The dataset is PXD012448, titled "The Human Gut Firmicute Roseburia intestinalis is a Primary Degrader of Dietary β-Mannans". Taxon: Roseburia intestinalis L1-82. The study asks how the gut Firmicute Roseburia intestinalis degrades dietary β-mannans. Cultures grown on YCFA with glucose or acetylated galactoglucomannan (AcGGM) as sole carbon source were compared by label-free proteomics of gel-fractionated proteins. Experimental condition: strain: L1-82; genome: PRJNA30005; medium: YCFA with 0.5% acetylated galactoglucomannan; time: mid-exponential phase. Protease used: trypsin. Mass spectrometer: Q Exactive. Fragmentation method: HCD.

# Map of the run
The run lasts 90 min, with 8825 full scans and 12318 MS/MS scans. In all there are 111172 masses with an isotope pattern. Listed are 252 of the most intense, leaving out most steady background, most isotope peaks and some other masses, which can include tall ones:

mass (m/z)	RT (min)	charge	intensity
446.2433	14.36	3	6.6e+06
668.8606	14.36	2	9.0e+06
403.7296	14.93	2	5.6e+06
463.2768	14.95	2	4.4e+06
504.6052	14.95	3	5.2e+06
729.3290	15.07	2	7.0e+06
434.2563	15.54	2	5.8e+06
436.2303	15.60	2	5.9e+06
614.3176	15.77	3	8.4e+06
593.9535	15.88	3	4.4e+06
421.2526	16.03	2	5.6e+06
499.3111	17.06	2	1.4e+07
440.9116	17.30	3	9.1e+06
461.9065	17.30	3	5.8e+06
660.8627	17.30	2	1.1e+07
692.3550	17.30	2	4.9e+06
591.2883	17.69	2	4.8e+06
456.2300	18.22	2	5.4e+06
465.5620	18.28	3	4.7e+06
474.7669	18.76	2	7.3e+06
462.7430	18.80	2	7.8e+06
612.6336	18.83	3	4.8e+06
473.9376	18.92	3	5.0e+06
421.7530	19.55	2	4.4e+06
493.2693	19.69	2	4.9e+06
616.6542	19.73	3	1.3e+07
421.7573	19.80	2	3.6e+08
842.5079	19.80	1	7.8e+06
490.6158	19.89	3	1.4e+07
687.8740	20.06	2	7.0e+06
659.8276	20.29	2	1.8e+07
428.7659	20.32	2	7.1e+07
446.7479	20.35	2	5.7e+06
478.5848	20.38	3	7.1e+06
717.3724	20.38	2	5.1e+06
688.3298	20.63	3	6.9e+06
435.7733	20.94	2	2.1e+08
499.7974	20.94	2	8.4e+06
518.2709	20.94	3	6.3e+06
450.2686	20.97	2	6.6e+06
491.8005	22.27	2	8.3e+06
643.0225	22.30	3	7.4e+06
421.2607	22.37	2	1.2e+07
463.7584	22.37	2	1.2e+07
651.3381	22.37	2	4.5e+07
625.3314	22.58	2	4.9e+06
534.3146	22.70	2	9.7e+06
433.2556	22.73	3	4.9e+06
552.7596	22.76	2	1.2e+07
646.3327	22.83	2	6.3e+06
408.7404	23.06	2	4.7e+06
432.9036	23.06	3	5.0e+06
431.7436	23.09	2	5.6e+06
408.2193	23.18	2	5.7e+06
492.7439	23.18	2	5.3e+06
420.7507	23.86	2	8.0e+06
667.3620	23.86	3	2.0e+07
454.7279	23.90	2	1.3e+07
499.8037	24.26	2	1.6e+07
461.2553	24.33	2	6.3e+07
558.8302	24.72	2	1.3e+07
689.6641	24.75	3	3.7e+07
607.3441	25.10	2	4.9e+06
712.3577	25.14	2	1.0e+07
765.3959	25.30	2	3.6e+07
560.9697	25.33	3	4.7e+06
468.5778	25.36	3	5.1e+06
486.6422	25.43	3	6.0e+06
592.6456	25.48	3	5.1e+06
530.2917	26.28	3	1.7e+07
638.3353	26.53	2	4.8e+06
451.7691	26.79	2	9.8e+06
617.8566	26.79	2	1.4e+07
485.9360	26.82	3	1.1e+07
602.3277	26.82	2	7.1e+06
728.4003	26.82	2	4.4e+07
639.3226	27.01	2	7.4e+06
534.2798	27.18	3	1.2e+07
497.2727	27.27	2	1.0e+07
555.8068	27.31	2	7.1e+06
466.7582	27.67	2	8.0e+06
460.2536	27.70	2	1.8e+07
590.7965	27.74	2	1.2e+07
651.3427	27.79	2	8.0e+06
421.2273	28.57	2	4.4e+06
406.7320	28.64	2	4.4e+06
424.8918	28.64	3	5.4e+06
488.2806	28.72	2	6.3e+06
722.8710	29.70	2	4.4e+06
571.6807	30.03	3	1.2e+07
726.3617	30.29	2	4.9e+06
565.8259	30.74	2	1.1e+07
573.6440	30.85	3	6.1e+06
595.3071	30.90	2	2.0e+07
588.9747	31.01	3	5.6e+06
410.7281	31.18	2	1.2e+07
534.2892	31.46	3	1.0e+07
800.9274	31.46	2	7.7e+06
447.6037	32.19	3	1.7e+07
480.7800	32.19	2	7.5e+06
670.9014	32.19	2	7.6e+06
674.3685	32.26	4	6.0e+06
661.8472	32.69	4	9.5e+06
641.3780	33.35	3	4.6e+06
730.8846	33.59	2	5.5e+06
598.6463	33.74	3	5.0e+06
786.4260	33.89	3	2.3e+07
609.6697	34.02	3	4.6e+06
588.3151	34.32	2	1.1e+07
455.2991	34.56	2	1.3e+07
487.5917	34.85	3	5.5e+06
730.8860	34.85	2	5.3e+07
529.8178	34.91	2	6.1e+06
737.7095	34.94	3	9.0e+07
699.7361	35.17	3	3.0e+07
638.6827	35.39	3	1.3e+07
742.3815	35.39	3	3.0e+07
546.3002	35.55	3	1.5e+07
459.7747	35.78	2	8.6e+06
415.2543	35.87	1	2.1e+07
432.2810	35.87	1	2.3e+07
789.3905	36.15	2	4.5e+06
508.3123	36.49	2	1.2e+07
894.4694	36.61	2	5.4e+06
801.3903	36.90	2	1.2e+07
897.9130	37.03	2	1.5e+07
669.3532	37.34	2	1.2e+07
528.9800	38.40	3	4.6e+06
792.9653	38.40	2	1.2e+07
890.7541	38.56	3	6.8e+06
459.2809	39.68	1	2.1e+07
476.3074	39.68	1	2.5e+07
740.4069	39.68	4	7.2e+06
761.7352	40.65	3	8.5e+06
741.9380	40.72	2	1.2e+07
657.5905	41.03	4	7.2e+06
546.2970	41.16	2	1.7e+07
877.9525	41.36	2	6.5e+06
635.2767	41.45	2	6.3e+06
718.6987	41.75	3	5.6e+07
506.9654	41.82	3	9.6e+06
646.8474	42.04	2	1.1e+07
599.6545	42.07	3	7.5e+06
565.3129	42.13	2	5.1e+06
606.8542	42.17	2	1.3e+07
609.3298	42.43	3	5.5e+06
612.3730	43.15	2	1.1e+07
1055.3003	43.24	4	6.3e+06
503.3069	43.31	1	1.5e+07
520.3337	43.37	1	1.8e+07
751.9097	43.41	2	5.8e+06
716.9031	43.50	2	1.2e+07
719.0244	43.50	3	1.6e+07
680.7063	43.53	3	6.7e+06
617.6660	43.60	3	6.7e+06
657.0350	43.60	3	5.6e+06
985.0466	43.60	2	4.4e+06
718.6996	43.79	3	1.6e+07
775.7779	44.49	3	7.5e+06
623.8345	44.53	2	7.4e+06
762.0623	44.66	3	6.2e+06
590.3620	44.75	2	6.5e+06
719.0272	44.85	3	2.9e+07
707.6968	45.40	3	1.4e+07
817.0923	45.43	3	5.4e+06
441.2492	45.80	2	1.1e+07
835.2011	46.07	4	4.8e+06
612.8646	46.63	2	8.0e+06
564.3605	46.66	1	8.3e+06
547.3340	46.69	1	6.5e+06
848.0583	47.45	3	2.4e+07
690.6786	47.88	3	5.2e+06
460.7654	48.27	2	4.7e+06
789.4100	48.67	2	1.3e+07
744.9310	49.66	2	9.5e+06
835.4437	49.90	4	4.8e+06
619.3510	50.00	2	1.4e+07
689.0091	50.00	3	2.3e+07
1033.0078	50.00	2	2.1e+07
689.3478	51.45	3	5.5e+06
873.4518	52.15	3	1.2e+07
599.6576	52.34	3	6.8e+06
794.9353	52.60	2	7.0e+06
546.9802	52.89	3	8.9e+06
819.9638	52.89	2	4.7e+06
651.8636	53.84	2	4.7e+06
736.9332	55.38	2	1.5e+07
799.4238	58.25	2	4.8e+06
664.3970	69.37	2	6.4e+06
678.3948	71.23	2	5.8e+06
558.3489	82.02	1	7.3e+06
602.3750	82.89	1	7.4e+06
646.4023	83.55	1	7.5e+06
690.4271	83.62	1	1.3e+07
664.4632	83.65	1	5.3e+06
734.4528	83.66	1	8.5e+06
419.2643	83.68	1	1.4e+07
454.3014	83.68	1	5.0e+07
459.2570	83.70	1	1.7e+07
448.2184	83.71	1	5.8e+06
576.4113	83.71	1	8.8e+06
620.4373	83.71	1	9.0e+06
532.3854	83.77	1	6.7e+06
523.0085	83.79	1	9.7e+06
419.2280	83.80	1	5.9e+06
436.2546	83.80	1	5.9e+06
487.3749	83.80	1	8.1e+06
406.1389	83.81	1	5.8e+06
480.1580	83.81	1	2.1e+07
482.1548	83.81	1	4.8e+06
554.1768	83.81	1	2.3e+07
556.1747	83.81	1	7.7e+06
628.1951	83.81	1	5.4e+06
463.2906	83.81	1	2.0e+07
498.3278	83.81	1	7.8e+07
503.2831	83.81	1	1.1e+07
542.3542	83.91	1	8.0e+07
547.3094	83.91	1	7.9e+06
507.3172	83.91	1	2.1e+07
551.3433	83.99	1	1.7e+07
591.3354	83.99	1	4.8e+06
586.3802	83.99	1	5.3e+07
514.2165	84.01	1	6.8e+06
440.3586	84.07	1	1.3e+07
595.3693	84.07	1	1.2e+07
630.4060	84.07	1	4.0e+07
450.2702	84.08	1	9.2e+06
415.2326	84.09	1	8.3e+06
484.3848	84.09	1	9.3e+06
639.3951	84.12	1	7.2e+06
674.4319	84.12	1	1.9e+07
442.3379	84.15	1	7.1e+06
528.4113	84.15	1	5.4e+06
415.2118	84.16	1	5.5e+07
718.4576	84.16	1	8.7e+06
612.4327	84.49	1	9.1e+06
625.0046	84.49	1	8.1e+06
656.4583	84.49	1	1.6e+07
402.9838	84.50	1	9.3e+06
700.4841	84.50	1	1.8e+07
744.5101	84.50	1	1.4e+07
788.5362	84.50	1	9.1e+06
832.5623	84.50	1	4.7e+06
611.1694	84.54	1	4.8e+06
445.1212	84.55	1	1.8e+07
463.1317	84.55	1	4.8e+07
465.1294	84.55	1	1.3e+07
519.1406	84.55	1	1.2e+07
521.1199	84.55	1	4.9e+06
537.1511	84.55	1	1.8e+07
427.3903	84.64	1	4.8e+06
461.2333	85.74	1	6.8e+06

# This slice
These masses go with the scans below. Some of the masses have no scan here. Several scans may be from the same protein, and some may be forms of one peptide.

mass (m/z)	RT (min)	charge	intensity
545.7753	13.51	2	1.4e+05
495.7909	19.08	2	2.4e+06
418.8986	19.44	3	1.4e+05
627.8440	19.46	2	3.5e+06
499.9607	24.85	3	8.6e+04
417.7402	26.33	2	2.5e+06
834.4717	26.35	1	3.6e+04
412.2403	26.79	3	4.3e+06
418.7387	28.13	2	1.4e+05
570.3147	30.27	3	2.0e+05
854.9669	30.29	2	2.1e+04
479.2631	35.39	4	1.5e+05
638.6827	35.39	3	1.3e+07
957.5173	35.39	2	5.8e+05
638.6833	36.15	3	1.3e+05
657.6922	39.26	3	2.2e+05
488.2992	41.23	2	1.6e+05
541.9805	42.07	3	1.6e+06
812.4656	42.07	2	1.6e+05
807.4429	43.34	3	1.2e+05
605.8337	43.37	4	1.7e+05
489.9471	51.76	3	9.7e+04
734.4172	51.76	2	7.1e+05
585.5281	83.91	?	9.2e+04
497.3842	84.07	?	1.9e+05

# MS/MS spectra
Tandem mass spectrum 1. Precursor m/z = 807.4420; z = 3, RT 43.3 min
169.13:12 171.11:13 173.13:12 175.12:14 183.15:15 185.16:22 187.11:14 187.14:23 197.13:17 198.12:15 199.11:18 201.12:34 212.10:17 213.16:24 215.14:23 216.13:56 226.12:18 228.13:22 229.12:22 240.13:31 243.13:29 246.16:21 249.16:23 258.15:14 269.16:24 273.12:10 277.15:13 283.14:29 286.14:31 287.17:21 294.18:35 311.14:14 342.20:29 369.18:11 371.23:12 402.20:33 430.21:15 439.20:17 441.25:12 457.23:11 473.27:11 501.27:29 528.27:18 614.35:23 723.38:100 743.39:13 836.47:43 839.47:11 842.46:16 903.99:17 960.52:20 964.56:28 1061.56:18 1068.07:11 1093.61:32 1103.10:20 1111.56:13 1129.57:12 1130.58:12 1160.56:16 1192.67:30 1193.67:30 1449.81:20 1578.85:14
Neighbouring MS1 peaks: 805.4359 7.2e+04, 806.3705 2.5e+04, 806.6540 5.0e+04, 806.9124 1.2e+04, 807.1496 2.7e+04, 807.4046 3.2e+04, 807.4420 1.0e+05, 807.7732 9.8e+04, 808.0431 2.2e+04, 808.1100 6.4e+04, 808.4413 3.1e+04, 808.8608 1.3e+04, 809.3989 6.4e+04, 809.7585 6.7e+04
Proposed sequence: SKADVIEVEGTVVEKLPNAFFK
Assignment confidence: 99%
Fragment assignments: {"294.18": "y2", "441.25": "y3", "723.38": "y6", "836.47": "y7", "964.56": "y8", "1093.61": "y9", "1192.67": "y10", "1449.81": "y13", "1578.85": "y14", "839.47": "y15^2", "903.99": "y16^2", "960.52": "y17^2", "1103.10": "y20^2", "216.13": "b2", "287.17": "b3", "402.20": "b4", "501.27": "b5", "614.35": "b6", "743.39": "b7", "842.46": "b8", "1129.57": "b11", "277.15": "y2-NH3", "198.12": "b2-H2O", "199.11": "b2-NH3", "269.16": "b3-H2O", "1111.56": "b11-H2O", "473.27": "a5", "173.13": "int. TV-CO", "185.16": "int. VI-CO", "201.12": "int. TV", "212.10": "int. PN", "213.16": "int. VI", "215.14": "int. IE-CO", "229.12": "int. EV", "240.13": "int. EK-H2O", "243.13": "int. IE", "258.15": "int. EK", "283.14": "int. PNA", "286.14": "int. ADV", "342.20": "int. VIE", "371.23": "int. EKL", "430.21": "int. PNAF", "457.23": "int. DVIE", "1130.58": "b11 M+1", "1193.67": "y10 M+1"}

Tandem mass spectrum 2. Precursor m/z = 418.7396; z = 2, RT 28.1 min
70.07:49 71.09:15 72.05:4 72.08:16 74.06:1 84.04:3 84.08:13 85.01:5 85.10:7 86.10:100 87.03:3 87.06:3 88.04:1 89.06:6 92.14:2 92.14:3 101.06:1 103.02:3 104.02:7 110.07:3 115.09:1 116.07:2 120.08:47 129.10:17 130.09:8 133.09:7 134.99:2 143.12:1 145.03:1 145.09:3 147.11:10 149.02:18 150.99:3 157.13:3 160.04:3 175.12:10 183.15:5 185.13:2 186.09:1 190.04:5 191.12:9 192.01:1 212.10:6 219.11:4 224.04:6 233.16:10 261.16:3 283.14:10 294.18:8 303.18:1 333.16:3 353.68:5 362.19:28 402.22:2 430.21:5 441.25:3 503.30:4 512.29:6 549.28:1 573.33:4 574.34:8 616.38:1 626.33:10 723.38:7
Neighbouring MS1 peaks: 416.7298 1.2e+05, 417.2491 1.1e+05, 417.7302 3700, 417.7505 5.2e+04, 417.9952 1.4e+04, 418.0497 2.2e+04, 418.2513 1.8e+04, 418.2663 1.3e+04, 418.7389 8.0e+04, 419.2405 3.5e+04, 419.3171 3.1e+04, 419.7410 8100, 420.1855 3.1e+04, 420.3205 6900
Compared with scan 1, the neutral mass is about 1583.84 Da lighter. Shared peaks include scan 1's y2, y3 and y6.
Proposed sequence: LPNAFFK
Assignment confidence: 99%
Fragment assignments: {"147.11": "y1", "294.18": "y2", "441.25": "y3", "512.29": "y4", "626.33": "y5", "723.38": "y6", "362.19": "y6^2", "129.10": "y1-H2O", "130.09": "y1-NH3", "353.68": "y6-NH3^2", "183.15": "a2", "186.09": "int. NA", "191.12": "int. AF-CO", "212.10": "int. PN", "219.11": "int. AF", "283.14": "int. PNA", "333.16": "int. NAF", "430.21": "int. PNAF", "70.07": "immonium P", "84.08": "immonium K-NH3", "86.10": "immonium L/I", "87.06": "immonium N", "120.08": "immonium F"}

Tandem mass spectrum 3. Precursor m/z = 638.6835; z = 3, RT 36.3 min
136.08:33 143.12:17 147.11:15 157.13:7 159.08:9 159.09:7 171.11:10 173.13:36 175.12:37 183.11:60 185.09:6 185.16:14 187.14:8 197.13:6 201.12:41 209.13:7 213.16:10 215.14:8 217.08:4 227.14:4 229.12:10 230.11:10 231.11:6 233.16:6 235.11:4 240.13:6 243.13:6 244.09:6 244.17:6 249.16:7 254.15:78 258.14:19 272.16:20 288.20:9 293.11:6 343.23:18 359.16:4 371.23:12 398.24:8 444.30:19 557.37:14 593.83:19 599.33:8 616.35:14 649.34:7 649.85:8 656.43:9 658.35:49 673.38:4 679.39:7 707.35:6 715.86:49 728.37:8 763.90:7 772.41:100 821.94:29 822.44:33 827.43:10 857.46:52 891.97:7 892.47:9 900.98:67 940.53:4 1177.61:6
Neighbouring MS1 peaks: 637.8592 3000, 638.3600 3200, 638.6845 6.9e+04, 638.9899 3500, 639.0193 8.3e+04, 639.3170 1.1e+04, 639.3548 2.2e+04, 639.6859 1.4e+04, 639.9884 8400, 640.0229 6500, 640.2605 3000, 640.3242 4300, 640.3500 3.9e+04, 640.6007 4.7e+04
Proposed sequence: ISAVIDETQLVEGDLRR
Assignment confidence: 99%
Fragment assignments: {"175.12": "y1", "444.30": "y3", "616.35": "y5", "593.83": "y10^2", "658.35": "y11^2", "715.86": "y12^2", "772.41": "y13^2", "821.94": "y14^2", "857.46": "y15^2", "900.98": "y16^2", "201.12": "b2", "272.16": "b3", "371.23": "b4", "599.33": "y5-NH3", "827.43": "y7-NH3", "940.53": "y8-NH3", "649.34": "y11-H2O^2", "707.35": "y12-NH3^2", "763.90": "y13-NH3^2", "891.97": "y16-H2O^2", "183.11": "b2-H2O", "254.15": "b3-H2O", "173.13": "a2", "244.17": "a3", "343.23": "a4", "143.12": "int. AV-CO", "159.08": "int. SA", "171.11": "int. AV", "185.16": "int. VI-CO", "213.16": "int. VI", "229.12": "int. ID", "230.11": "int. TQ", "240.13": "int. SAV-H2O", "258.14": "int. SAV", "359.16": "int. ETQ", "649.85": "y11-H2O^2 M+1", "822.44": "y14^2 M+1", "892.47": "y16-H2O^2 M+1"}

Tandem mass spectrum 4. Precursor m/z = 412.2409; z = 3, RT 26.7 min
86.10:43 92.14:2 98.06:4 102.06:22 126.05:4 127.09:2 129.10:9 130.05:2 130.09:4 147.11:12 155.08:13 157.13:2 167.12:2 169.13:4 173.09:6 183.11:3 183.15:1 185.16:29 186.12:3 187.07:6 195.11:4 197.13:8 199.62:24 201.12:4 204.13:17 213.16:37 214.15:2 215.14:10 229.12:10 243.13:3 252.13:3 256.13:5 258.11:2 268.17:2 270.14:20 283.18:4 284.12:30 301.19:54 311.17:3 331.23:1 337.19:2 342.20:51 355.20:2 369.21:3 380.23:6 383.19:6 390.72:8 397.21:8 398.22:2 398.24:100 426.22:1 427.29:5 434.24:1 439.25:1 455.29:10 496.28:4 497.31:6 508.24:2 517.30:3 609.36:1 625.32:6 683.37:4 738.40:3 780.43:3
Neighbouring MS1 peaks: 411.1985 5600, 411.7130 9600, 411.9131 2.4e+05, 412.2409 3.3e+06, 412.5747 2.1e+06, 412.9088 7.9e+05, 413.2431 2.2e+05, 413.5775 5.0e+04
Proposed sequence: no reliable match

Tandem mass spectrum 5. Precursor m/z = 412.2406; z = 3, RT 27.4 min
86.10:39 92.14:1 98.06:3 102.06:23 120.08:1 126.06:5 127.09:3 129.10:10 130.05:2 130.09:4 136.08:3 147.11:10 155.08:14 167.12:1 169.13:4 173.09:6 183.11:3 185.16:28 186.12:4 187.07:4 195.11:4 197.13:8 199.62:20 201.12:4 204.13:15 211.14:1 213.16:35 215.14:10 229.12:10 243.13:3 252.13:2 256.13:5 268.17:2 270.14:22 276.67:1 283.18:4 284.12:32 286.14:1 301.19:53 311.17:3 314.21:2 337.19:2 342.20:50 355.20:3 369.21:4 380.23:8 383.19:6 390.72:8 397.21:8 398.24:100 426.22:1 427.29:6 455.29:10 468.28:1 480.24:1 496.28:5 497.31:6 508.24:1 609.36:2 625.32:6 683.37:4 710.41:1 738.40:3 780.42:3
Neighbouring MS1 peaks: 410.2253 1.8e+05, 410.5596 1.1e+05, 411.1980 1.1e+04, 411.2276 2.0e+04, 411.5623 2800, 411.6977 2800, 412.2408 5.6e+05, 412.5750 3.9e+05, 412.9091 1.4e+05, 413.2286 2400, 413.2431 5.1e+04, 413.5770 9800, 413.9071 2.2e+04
Proposed sequence: unassigned

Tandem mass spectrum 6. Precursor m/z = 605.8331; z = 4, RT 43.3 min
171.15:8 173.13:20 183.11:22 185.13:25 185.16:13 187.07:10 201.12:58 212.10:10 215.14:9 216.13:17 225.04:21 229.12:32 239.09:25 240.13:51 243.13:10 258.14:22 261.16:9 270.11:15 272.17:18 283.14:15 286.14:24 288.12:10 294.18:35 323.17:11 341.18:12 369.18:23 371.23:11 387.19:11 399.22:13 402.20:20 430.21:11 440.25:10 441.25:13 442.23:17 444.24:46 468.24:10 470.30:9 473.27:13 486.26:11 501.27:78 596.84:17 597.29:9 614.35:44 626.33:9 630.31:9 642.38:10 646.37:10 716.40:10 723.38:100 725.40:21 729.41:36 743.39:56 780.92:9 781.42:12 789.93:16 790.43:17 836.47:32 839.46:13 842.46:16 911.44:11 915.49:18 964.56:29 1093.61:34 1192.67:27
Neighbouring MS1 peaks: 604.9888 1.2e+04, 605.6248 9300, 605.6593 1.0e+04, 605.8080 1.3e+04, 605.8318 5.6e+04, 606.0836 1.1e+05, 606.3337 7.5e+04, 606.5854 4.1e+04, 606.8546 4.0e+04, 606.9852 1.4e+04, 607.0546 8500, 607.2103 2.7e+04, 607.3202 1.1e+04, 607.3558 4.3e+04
Same neutral mass as scan 1, in a different charge state and at about the same time. The peaks in common include scan 1's y2, y3, y6, y7, y8, y9, y10 and y15^2.
Proposed sequence: SKADVIEVEGTVVEKLPNAFFK
Assignment confidence: 99%
Fragment assignments: {"294.18": "y2", "441.25": "y3", "626.33": "y5", "723.38": "y6", "836.47": "y7", "964.56": "y8", "1093.61": "y9", "1192.67": "y10", "596.84": "y10^2", "646.37": "y11^2", "789.93": "y14^2", "839.46": "y15^2", "216.13": "b2", "402.20": "b4", "501.27": "b5", "614.35": "b6", "743.39": "b7", "842.46": "b8", "486.26": "b9^2", "716.40": "y13-H2O^2", "780.92": "y14-H2O^2", "781.42": "y14-NH3^2", "473.27": "a5", "173.13": "int. TV-CO", "183.11": "int. TV-H2O", "187.07": "int. AD", "201.12": "int. TV", "212.10": "int. PN", "215.14": "int. IE-CO", "229.12": "int. EV", "240.13": "int. EK-H2O", "243.13": "int. IE", "258.14": "int. EK", "270.11": "int. EGT-H2O", "283.14": "int. PNA", "286.14": "int. ADV", "288.12": "int. EGT", "371.23": "int. EKL", "387.19": "int. VEGT", "399.22": "int. ADVI", "430.21": "int. PNAF", "470.30": "int. VEKL", "790.43": "y14^2 M+1"}

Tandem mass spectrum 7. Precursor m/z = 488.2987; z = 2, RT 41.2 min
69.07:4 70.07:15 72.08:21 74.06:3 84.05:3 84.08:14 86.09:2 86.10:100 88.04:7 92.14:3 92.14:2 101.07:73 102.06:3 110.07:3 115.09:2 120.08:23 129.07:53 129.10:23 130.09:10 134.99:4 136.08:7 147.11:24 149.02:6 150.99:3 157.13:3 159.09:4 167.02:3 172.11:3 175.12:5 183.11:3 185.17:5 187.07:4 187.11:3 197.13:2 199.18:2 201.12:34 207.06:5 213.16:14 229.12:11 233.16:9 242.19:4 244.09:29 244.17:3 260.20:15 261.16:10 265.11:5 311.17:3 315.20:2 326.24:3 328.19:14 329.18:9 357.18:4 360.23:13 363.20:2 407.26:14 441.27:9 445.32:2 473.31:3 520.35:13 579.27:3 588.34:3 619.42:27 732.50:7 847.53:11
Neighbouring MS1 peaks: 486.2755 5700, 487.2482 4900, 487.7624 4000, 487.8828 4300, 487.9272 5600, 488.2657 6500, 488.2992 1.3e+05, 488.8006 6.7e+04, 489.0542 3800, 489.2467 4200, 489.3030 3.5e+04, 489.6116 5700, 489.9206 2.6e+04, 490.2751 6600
Proposed sequence: GADIVLFIK
Assignment confidence: 99%
Fragment assignments: {"147.11": "y1", "260.20": "y2", "407.26": "y3", "520.35": "y4", "619.42": "y5", "732.50": "y6", "847.53": "y7", "129.07": "b2", "244.09": "b3", "357.18": "b4", "129.10": "y1-H2O", "130.09": "y1-NH3", "242.19": "y2-H2O", "101.07": "a2", "329.18": "a4", "185.17": "int. IV-CO", "187.07": "int. AD", "201.12": "int. DI-CO", "213.16": "int. IV", "229.12": "int. DI", "233.16": "int. LF-CO", "261.16": "int. LF", "326.24": "int. IVL", "328.19": "int. DIV", "360.23": "int. VLF", "441.27": "int. DIVL", "473.31": "int. IVLF", "72.08": "immonium V", "84.08": "immonium K-NH3", "86.10": "immonium L/I", "88.04": "immonium D", "120.08": "immonium F"}

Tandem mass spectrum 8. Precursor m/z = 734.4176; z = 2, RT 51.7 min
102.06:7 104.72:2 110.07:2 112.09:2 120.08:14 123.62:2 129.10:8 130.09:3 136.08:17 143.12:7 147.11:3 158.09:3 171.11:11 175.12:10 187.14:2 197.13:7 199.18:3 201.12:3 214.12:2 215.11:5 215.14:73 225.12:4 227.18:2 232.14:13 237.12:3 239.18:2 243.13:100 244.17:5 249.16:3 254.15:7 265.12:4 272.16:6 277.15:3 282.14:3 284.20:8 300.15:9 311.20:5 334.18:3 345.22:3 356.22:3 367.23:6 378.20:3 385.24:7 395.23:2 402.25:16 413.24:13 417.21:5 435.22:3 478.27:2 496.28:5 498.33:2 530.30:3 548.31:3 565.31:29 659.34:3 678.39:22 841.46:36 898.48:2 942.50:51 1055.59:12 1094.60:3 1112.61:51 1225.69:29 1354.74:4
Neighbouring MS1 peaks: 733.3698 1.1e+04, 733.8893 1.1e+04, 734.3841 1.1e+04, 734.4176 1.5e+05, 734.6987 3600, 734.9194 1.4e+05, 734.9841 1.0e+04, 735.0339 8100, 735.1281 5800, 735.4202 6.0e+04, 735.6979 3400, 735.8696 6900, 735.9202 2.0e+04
Proposed sequence: IEIGLTYIYGIGR
Assignment confidence: 99%
Fragment assignments: {"175.12": "y1", "232.14": "y2", "345.22": "y3", "402.25": "y4", "565.31": "y5", "678.39": "y6", "841.46": "y7", "942.50": "y8", "1055.59": "y9", "1112.61": "y10", "1225.69": "y11", "1354.74": "y12", "243.13": "b2", "356.22": "b3", "413.24": "b4", "158.09": "y1-NH3", "215.11": "y2-NH3", "1094.60": "y10-H2O", "225.12": "b2-H2O", "395.23": "b4-H2O", "215.14": "a2", "385.24": "a4", "143.12": "int. IG-CO", "171.11": "int. IG", "237.12": "int. TY-CO", "249.16": "int. YI-CO", "254.15": "int. GLT-H2O", "265.12": "int. TY", "272.16": "int. GLT", "277.15": "int. YI", "282.14": "int. EIG-H2O", "284.20": "int. IGL", "300.15": "int. EIG", "334.18": "int. IYG", "378.20": "int. LTY", "435.22": "int. GLTY", "102.06": "immonium E", "112.09": "immonium R-NH3", "136.08": "immonium Y"}

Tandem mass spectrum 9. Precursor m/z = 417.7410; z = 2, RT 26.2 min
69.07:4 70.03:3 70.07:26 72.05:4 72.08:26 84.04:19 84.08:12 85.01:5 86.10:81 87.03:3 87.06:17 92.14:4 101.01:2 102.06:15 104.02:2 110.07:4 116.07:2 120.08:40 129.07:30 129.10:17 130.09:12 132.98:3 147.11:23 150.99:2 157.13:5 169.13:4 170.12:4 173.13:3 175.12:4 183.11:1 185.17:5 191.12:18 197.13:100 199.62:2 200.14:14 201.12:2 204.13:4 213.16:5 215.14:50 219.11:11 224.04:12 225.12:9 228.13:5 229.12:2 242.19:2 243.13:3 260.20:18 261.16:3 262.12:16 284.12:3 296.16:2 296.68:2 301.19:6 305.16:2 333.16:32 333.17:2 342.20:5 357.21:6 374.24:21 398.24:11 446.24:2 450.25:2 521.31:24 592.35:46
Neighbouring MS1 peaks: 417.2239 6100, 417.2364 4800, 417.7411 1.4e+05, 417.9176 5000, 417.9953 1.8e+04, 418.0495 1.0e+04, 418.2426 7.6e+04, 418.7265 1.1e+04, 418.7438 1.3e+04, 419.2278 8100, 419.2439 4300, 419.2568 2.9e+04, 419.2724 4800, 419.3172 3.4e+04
Proposed sequence: EIAFNIK
Assignment confidence: 95%
Fragment assignments: {"147.11": "y1", "260.20": "y2", "374.24": "y3", "521.31": "y4", "261.16": "y4^2", "592.35": "y5", "296.68": "y5^2", "243.13": "b2", "129.10": "y1-H2O", "130.09": "y1-NH3", "242.19": "y2-H2O", "357.21": "y3-NH3", "225.12": "b2-H2O", "296.16": "b3-H2O", "102.06": "a1", "215.14": "a2", "191.12": "int. AF-CO", "200.14": "int. NI-CO", "219.11": "int. AF", "228.13": "int. NI", "262.12": "int. FN", "333.16": "int. AFN", "446.24": "int. IAFN", "84.04": "immonium E-H2O", "84.08": "immonium K-NH3", "86.10": "immonium L/I", "87.06": "immonium N", "120.08": "immonium F"}

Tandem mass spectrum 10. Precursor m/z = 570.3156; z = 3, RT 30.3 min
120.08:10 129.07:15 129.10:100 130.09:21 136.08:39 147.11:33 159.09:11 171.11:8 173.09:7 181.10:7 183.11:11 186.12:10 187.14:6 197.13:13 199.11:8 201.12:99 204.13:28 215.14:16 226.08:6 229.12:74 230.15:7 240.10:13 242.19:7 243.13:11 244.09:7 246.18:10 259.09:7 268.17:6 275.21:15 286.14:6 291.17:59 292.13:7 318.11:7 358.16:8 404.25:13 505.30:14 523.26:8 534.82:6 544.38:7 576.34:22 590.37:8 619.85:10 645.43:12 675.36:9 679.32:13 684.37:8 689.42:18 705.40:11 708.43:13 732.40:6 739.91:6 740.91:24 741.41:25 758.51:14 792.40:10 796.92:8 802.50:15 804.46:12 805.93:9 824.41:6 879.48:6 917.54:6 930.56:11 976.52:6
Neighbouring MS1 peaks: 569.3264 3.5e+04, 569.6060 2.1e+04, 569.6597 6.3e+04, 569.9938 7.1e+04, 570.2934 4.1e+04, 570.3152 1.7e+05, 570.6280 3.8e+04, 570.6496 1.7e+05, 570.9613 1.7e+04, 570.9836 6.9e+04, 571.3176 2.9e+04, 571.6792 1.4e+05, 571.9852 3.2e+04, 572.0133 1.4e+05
Proposed sequence: VELENGHQILATISGK
Assignment confidence: 99%
Fragment assignments: {"147.11": "y1", "204.13": "y2", "291.17": "y3", "404.25": "y4", "505.30": "y5", "576.34": "y6", "689.42": "y7", "802.50": "y8", "930.56": "y9", "619.85": "y12^2", "684.37": "y13^2", "740.91": "y14^2", "229.12": "b2", "129.10": "y1-H2O", "130.09": "y1-NH3", "186.12": "y2-H2O", "675.36": "y13-H2O^2", "732.40": "y14-NH3^2", "796.92": "y15-NH3^2", "201.12": "a2", "173.09": "int. AT", "187.14": "int. TI-CO", "197.13": "int. TI-H2O", "215.14": "int. TI", "226.08": "int. EN-H2O", "243.13": "int. EL", "244.09": "int. EN", "741.41": "y14^2 M+1"}

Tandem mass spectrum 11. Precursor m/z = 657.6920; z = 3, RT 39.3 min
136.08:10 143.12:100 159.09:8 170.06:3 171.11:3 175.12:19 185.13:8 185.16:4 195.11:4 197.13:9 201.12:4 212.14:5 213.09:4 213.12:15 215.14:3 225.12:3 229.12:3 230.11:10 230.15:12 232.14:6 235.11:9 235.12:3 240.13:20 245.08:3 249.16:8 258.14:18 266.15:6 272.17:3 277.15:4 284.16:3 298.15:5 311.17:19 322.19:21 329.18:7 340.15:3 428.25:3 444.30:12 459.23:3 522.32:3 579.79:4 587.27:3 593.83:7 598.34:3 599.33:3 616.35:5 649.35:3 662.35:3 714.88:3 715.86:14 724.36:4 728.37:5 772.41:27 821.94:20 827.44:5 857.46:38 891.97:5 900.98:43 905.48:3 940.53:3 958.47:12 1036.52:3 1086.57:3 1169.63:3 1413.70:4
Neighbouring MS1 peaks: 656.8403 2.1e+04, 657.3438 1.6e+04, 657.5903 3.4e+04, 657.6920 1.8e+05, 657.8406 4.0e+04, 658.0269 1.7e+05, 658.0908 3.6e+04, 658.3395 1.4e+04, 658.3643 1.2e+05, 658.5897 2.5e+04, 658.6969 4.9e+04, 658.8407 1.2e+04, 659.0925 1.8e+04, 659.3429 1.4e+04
Compared with scan 3, this peptide measures about 57.03 Da heavier. Shared peaks include that scan's y3, y5, y10^2, y12^2, y13^2, y14^2, y15^2 and y16^2. Moved by the same mass: that scan's b2 to 258.14, b3 to 329.18, b4 to 428.25.
Proposed sequence: [Carbamidomethyl]-ISAVIDETQLVEGDLRR
Assignment confidence: 85%
Alternatives: something else (15%)
Fragment assignments: {"175.12": "y1", "444.30": "y3", "616.35": "y5", "593.83": "y10^2", "715.86": "y12^2", "772.41": "y13^2", "821.94": "y14^2", "857.46": "y15^2", "900.98": "y16^2", "171.11": "b1", "258.14": "b2", "329.18": "b3", "428.25": "b4", "598.34": "y5-H2O", "599.33": "y5-NH3", "728.37": "y6-NH3", "827.44": "y7-NH3", "940.53": "y8-NH3", "1169.63": "y10-NH3", "649.35": "y11-H2O^2", "1413.70": "y12-NH3", "891.97": "y16-H2O^2", "240.13": "b2-H2O", "311.17": "b3-H2O", "143.12": "a1", "230.15": "a2", "201.12": "int. ID-CO", "229.12": "int. ID", "230.11": "int. TQ", "245.08": "int. DE"}

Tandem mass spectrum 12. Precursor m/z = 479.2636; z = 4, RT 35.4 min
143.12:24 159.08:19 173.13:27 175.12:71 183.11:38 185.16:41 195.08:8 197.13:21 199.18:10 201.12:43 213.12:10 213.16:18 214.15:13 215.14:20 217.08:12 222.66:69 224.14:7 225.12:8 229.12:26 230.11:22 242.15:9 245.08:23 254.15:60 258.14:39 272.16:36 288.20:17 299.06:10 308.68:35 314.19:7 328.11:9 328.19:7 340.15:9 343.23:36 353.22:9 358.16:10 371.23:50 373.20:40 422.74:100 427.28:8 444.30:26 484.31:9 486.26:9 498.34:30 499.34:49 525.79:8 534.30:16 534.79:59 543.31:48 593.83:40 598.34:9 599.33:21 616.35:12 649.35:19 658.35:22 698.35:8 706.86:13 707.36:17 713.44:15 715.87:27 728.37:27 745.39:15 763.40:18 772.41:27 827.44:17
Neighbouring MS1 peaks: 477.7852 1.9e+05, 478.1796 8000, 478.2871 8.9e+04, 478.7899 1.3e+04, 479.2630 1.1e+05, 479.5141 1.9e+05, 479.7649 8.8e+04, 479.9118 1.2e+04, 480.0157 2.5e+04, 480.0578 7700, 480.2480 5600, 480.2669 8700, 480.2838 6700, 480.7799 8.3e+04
Same neutral mass as scan 3, in a different charge state. Shared peaks include scan 3's b4, y1, y3, y5, y10^2, y11^2, y12^2 and y13^2.
Proposed sequence: ISAVIDETQLVEGDLRR
Assignment confidence: 99%
Fragment assignments: {"175.12": "y1", "444.30": "y3", "222.66": "y3^2", "616.35": "y5", "308.68": "y5^2", "745.39": "y6", "373.20": "y6^2", "422.74": "y7^2", "543.31": "y9^2", "593.83": "y10^2", "658.35": "y11^2", "715.87": "y12^2", "772.41": "y13^2", "201.12": "b2", "272.16": "b3", "371.23": "b4", "484.31": "b5", "314.19": "y2-NH3", "427.28": "y3-NH3", "598.34": "y5-H2O", "827.44": "y7-NH3", "534.30": "y9-H2O^2", "534.79": "y9-NH3^2", "649.35": "y11-H2O^2", "706.86": "y12-H2O^2", "763.40": "y13-H2O^2", "183.11": "b2-H2O", "254.15": "b3-H2O", "353.22": "b4-H2O", "173.13": "a2", "343.23": "a4", "159.08": "int. SA", "185.16": "int. VI-CO", "213.16": "int. VI", "214.15": "int. QL-CO", "217.08": "int. DE-CO", "229.12": "int. ID", "230.11": "int. TQ", "242.15": "int. QL", "245.08": "int. DE", "258.14": "int. SAV", "328.19": "int. VID", "340.15": "int. IDE-H2O", "358.16": "int. IDE", "707.36": "y12-H2O^2 M+1"}

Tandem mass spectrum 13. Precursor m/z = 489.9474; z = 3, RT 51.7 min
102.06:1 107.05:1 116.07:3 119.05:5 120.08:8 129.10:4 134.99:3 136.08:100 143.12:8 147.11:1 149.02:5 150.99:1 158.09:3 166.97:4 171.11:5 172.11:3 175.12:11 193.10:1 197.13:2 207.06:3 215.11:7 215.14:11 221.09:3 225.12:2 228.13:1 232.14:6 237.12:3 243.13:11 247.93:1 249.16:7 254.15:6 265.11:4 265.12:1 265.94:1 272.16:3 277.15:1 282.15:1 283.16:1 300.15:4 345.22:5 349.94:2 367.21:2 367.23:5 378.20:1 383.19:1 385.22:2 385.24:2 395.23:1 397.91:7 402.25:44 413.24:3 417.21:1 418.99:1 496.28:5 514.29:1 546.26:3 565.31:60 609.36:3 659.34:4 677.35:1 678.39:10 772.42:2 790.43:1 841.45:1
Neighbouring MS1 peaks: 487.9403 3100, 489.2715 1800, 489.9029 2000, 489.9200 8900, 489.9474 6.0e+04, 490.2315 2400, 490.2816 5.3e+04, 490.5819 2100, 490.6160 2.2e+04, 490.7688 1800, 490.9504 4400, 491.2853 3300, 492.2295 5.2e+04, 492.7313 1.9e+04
The same neutral mass as scan 8, in a different charge state and at about the same time. Shared peaks include that scan's b4, y1, y2, y3, y4, y5, y6 and y7.
Proposed sequence: IEIGLTYIYGIGR
Assignment confidence: 98%
Fragment assignments: {"175.12": "y1", "232.14": "y2", "345.22": "y3", "402.25": "y4", "565.31": "y5", "283.16": "y5^2", "678.39": "y6", "841.45": "y7", "243.13": "b2", "413.24": "b4", "790.43": "b7", "158.09": "y1-NH3", "215.11": "y2-NH3", "385.22": "y4-NH3", "225.12": "b2-H2O", "395.23": "b4-H2O", "609.36": "b6-H2O", "772.42": "b7-H2O", "215.14": "a2", "385.24": "a4", "143.12": "int. IG-CO", "171.11": "int. IG", "193.10": "int. YG-CO", "221.09": "int. YG", "228.13": "int. GIG", "237.12": "int. TY-CO", "249.16": "int. YI-CO", "254.15": "int. GLT-H2O", "265.12": "int. TY", "272.16": "int. GLT", "277.15": "int. YI", "282.15": "int. EIG-H2O", "300.15": "int. EIG", "378.20": "int. LTY", "102.06": "immonium E", "136.08": "immonium Y"}

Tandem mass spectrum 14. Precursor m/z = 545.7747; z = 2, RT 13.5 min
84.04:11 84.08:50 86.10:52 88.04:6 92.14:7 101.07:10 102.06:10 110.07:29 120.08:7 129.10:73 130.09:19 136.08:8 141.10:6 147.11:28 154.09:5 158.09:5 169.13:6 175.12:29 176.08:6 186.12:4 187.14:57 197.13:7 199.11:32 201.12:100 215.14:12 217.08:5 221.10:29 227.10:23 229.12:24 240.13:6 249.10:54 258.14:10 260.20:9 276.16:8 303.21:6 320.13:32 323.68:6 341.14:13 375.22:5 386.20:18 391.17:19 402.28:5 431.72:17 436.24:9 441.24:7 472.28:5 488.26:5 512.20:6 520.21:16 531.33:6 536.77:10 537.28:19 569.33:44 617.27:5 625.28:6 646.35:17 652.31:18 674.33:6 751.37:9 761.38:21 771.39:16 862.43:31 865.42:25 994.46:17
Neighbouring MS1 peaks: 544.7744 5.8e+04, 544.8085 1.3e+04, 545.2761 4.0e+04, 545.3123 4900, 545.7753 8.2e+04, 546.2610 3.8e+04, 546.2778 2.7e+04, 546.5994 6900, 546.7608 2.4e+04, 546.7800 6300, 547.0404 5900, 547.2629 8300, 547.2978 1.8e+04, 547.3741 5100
Proposed sequence: DLTDDEVKR
Assignment confidence: 99%
Fragment assignments: {"175.12": "y1", "303.21": "y2", "402.28": "y3", "531.33": "y4", "646.35": "y5", "323.68": "y5^2", "761.38": "y6", "862.43": "y7", "431.72": "y7^2", "488.26": "y8^2", "229.12": "b2", "158.09": "y1-NH3", "88.04": "a1", "201.12": "a2", "536.77": "precursor-H2O^2", "84.04": "immonium E-H2O", "84.08": "immonium K-NH3", "86.10": "immonium L/I", "102.06": "immonium E"}

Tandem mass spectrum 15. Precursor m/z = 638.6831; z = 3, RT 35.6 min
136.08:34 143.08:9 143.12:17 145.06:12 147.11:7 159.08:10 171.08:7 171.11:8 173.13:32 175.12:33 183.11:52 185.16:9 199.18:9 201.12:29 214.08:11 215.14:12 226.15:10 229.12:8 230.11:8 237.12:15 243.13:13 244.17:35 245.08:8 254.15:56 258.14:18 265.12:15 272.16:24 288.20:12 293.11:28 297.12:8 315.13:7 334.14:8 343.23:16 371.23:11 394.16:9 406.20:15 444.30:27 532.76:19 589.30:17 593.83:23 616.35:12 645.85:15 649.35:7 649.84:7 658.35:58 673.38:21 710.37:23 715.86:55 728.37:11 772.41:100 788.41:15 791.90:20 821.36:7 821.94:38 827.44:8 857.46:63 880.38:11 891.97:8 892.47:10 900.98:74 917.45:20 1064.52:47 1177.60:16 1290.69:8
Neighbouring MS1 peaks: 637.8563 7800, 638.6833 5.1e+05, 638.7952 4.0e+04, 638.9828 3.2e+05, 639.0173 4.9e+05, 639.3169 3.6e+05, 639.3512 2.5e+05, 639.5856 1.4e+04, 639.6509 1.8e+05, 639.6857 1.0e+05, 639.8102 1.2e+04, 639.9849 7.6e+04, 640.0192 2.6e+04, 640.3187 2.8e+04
Same precursor as scan 3. Shared peaks include scan 3's y5, y10^2, y11^2, y12^2, y13^2, y14^2, y15^2 and y16^2.
Proposed sequence: ISAVIDETQLVEGDLRR
Assignment confidence: 99%
Fragment assignments: {"175.12": "y1", "444.30": "y3", "616.35": "y5", "593.83": "y10^2", "658.35": "y11^2", "715.86": "y12^2", "772.41": "y13^2", "821.94": "y14^2", "857.46": "y15^2", "900.98": "y16^2", "201.12": "b2", "272.16": "b3", "371.23": "b4", "728.37": "y6-NH3", "827.44": "y7-NH3", "649.35": "y11-H2O^2", "891.97": "y16-H2O^2", "183.11": "b2-H2O", "254.15": "b3-H2O", "710.37": "b7-H2O", "173.13": "a2", "244.17": "a3", "343.23": "a4", "143.12": "int. AV-CO", "159.08": "int. SA", "171.11": "int. AV", "229.12": "int. ID", "230.11": "int. TQ", "245.08": "int. DE", "258.14": "int. SAV", "649.84": "y11-H2O^2 M+1", "892.47": "y16-H2O^2 M+1"}

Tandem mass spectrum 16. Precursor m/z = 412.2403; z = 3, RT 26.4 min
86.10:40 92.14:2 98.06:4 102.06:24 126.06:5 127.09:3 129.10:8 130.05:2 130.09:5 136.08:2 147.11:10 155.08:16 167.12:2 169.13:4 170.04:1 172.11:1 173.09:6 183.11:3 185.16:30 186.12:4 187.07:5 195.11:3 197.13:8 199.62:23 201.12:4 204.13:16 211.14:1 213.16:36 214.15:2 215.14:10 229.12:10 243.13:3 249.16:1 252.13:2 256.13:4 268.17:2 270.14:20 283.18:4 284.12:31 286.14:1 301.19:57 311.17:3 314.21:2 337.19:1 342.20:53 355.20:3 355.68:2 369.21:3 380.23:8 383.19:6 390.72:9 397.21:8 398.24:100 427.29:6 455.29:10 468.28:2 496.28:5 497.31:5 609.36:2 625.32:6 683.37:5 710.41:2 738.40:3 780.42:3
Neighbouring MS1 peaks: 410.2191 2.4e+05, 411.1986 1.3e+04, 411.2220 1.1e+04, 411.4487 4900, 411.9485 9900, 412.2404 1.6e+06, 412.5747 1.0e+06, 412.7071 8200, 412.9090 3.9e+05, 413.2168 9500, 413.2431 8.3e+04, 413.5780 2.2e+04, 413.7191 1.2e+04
Proposed sequence: no confident match

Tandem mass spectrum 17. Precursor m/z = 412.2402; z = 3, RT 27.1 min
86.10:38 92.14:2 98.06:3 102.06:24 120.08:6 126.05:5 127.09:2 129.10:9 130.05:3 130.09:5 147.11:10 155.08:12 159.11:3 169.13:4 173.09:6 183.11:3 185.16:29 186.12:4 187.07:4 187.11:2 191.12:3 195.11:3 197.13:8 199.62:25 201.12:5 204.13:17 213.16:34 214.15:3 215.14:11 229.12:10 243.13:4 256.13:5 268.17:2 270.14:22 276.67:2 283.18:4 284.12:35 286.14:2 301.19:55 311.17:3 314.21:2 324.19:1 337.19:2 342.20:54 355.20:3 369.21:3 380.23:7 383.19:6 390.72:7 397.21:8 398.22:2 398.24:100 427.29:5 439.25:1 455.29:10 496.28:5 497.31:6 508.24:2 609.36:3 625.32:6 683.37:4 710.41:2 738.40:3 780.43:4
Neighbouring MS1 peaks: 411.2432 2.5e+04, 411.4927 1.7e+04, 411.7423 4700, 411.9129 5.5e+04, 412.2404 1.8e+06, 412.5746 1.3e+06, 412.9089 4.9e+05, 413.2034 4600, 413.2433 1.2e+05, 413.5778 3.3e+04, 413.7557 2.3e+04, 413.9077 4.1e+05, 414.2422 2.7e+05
Proposed sequence: no reliable match

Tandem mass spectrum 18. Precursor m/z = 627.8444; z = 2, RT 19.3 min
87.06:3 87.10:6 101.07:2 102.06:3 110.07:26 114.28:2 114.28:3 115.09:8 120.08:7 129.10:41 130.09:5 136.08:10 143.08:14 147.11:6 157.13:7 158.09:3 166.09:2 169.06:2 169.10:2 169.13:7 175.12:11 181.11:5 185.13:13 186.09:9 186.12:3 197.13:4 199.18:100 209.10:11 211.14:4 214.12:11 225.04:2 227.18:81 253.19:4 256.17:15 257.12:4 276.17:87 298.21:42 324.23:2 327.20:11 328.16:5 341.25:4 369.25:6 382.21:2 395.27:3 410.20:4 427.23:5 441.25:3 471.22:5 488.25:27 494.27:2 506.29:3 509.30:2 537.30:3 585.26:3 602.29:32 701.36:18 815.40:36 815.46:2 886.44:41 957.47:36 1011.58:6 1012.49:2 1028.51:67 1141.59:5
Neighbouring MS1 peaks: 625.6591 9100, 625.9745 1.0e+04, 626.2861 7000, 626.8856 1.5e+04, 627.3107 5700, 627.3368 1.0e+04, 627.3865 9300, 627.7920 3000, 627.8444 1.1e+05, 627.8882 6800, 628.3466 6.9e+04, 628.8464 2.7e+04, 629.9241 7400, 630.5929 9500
Proposed sequence: ILAAANVNPDTR
Assignment confidence: 99%
Fragment assignments: {"175.12": "y1", "276.17": "y2", "488.25": "y4", "602.29": "y5", "701.36": "y6", "815.40": "y7", "886.44": "y8", "957.47": "y9", "1028.51": "y10", "1141.59": "y11", "227.18": "b2", "298.21": "b3", "369.25": "b4", "158.09": "y1-NH3", "471.22": "y4-NH3", "585.26": "y5-NH3", "537.30": "b6-NH3", "199.18": "a2", "341.25": "a4", "115.09": "int. AA-CO", "143.08": "int. AA", "157.13": "int. LA-CO", "185.13": "int. LA", "186.09": "int. AN", "186.12": "int. NV-CO", "214.12": "int. NV", "256.17": "int. LAA", "257.12": "int. AAN", "327.20": "int. LAAA", "328.16": "int. NVN", "87.06": "immonium N"}

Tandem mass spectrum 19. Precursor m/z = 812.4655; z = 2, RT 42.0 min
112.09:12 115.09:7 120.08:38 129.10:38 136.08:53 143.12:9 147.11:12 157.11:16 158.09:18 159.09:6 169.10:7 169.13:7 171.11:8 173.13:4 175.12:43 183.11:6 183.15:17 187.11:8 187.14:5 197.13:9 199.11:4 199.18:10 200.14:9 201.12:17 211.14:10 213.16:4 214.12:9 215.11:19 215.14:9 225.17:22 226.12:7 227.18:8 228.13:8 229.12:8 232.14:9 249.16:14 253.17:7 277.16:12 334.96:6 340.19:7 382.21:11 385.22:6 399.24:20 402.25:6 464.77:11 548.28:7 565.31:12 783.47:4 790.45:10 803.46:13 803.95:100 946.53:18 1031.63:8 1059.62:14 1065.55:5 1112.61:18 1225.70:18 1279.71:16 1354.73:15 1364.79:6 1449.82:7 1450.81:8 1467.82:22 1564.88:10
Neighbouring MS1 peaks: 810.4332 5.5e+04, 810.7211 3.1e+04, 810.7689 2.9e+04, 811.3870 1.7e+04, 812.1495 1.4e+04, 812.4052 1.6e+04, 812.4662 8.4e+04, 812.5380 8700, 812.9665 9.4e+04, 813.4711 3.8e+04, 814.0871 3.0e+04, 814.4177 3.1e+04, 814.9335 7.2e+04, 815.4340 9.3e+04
Compared with scan 8, the neutral mass is about 156.10 Da heavier. The peaks in common include scan 8's y1, y2, y4, y5, y10, y11 and y12. Shifted by that mass: scan 8's b2 to 399.24 (b3 here).
Proposed sequence: RIEIGLTYIYGIGR
Assignment confidence: 99%
Fragment assignments: {"175.12": "y1", "232.14": "y2", "402.25": "y4", "565.31": "y5", "1112.61": "y10", "1225.70": "y11", "1354.73": "y12", "1467.82": "y13", "399.24": "b3", "783.47": "b7", "946.53": "b8", "1059.62": "b9", "1279.71": "b11", "1449.82": "b13", "157.11": "y1-H2O", "158.09": "y1-NH3", "215.11": "y2-NH3", "385.22": "y4-NH3", "548.28": "y5-NH3", "253.17": "b2-NH3", "382.21": "b3-NH3", "464.77": "b8-H2O^2", "1031.63": "a9", "803.46": "precursor-H2O^2", "803.95": "precursor-NH3^2", "143.12": "int. IG-CO", "171.11": "int. IG", "187.14": "int. LT-CO", "197.13": "int. LT-H2O", "215.14": "int. LT", "228.13": "int. GIG", "249.16": "int. YI-CO", "277.16": "int. YI", "112.09": "immonium R-NH3", "136.08": "immonium Y", "1450.81": "b13 M+1"}

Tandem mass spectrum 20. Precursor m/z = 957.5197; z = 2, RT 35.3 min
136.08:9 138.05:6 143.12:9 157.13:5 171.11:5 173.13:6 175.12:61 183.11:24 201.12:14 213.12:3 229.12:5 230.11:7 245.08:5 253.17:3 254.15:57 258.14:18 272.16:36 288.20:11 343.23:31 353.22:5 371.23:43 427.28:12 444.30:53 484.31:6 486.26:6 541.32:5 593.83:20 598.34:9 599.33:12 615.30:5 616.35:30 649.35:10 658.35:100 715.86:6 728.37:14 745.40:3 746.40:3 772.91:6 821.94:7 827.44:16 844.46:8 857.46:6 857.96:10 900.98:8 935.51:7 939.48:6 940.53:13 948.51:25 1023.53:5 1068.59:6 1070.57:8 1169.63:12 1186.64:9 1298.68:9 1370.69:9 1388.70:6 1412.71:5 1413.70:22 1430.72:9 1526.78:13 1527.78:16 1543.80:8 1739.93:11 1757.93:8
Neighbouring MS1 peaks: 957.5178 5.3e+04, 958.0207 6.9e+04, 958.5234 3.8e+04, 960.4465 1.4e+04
The same neutral mass as scan 12, at another charge and at about the same time. The peaks in common include scan 12's b5, y1, y3, y5, y6, y10^2, y11^2 and y12^2.
Proposed sequence: ISAVIDETQLVEGDLRR
Assignment confidence: 99%
Fragment assignments: {"175.12": "y1", "444.30": "y3", "616.35": "y5", "745.40": "y6", "844.46": "y7", "1186.64": "y10", "593.83": "y10^2", "658.35": "y11^2", "1430.72": "y12", "715.86": "y12^2", "1543.80": "y13", "821.94": "y14^2", "857.46": "y15^2", "900.98": "y16^2", "201.12": "b2", "272.16": "b3", "371.23": "b4", "484.31": "b5", "599.33": "b6", "1070.57": "b10", "1169.63": "b11", "1298.68": "b12", "1739.93": "b16", "427.28": "y3-NH3", "541.32": "y4-H2O", "598.34": "y5-H2O", "827.44": "y7-NH3", "940.53": "y8-NH3", "1068.59": "y9-NH3", "649.35": "y11-H2O^2", "1412.71": "y12-H2O", "1413.70": "y12-NH3", "1526.78": "y13-NH3", "183.11": "b2-H2O", "254.15": "b3-H2O", "353.22": "b4-H2O", "939.48": "b9-H2O", "173.13": "a2", "343.23": "a4", "948.51": "precursor-H2O^2", "143.12": "int. AV-CO", "171.11": "int. AV", "229.12": "int. ID", "230.11": "int. TQ", "245.08": "int. DE", "258.14": "int. SAV", "857.96": "y15^2 M+1", "1527.78": "y13-NH3 M+1"}

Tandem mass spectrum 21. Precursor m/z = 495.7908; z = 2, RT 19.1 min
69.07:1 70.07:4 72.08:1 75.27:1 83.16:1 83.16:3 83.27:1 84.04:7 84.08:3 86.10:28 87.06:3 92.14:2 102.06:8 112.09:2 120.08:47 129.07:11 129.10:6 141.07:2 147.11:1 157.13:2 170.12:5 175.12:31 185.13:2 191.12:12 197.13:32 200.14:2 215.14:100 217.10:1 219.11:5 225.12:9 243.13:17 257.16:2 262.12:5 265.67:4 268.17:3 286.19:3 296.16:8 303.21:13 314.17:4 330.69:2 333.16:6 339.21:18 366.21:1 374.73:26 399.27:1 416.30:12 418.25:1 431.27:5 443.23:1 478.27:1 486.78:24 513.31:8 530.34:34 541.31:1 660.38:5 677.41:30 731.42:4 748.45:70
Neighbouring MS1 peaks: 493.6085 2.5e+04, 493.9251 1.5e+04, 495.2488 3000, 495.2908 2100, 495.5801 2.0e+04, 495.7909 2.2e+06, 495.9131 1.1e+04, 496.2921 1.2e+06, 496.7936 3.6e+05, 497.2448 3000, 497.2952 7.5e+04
Compared with scan 9, this peptide measures about 156.10 Da heavier. Shared peaks include scan 9's b2. Moved by the same mass, divided by the ion's charge: that scan's y1 to 303.21 (y2 here), y2 to 416.30 (y3 here), y3 to 530.34 (y4 here), y4 to 677.41 (y5 here), y4^2 to 339.21 (y5^2 here).
Proposed sequence: EIAFNIKR
Assignment confidence: 99%
Fragment assignments: {"175.12": "y1", "303.21": "y2", "416.30": "y3", "530.34": "y4", "265.67": "y4^2", "677.41": "y5", "339.21": "y5^2", "748.45": "y6", "374.73": "y6^2", "431.27": "y7^2", "243.13": "b2", "314.17": "b3", "286.19": "y2-NH3", "399.27": "y3-NH3", "513.31": "y4-NH3", "257.16": "y4-NH3^2", "660.38": "y5-NH3", "330.69": "y5-NH3^2", "731.42": "y6-NH3", "366.21": "y6-NH3^2", "225.12": "b2-H2O", "296.16": "b3-H2O", "443.23": "b4-H2O", "102.06": "a1", "215.14": "a2", "486.78": "precursor-H2O^2", "157.13": "int. IA-CO", "185.13": "int. IA", "191.12": "int. AF-CO", "219.11": "int. AF", "262.12": "int. FN", "333.16": "int. AFN", "84.04": "immonium E-H2O", "84.08": "immonium K-NH3", "86.10": "immonium L/I", "87.06": "immonium N", "112.09": "immonium R-NH3", "120.08": "immonium F"}

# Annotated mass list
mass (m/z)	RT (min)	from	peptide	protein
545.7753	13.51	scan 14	DLTDDEVKR	rpsM
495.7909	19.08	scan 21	EIAFNIKR	rpsM
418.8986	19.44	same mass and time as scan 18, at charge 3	ILAAANVNPDTR	rpsM
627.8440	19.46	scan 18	ILAAANVNPDTR	rpsM
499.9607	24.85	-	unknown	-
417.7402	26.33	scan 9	EIAFNIK	rpsM
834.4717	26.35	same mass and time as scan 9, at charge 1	EIAFNIK	rpsM
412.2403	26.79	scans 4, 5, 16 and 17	unknown	-
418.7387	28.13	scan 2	LPNAFFK	infA
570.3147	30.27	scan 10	VELENGHQILATISGK	infA
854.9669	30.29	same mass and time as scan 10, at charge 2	VELENGHQILATISGK	infA
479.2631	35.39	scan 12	ISAVIDETQLVEGDLRR	rpsM
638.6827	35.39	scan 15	ISAVIDETQLVEGDLRR	rpsM
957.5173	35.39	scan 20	ISAVIDETQLVEGDLRR	rpsM
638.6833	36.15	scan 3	ISAVIDETQLVEGDLRR	rpsM
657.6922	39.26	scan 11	[Carbamidomethyl]-ISAVIDETQLVEGDLRR	rpsM
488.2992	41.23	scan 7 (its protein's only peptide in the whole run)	GADIVLFIK	glmS (rests on one peptide)
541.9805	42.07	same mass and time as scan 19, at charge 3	RIEIGLTYIYGIGR	rpsM
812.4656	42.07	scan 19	RIEIGLTYIYGIGR	rpsM
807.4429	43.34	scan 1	SKADVIEVEGTVVEKLPNAFFK	infA
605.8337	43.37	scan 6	SKADVIEVEGTVVEKLPNAFFK	infA
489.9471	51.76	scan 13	IEIGLTYIYGIGR	rpsM
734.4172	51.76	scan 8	IEIGLTYIYGIGR	rpsM
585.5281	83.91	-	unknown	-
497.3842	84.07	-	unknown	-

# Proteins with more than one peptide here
- Scans 1, 2, 6 and 10: 3 peptides of Translation initiation factor IF-1 (infA, C7GCY0). These scans cover residues 2-39 of its 72 residues.
- Scans 3, 8, 9, 11, 12, 13, 14, 15, 18, 19, 20 and 21: 7 peptides of Small ribosomal subunit protein uS13 (rpsM, C7GCX8). These scans cover residues 20-33, 39-50 and 53-86 of its 128 residues.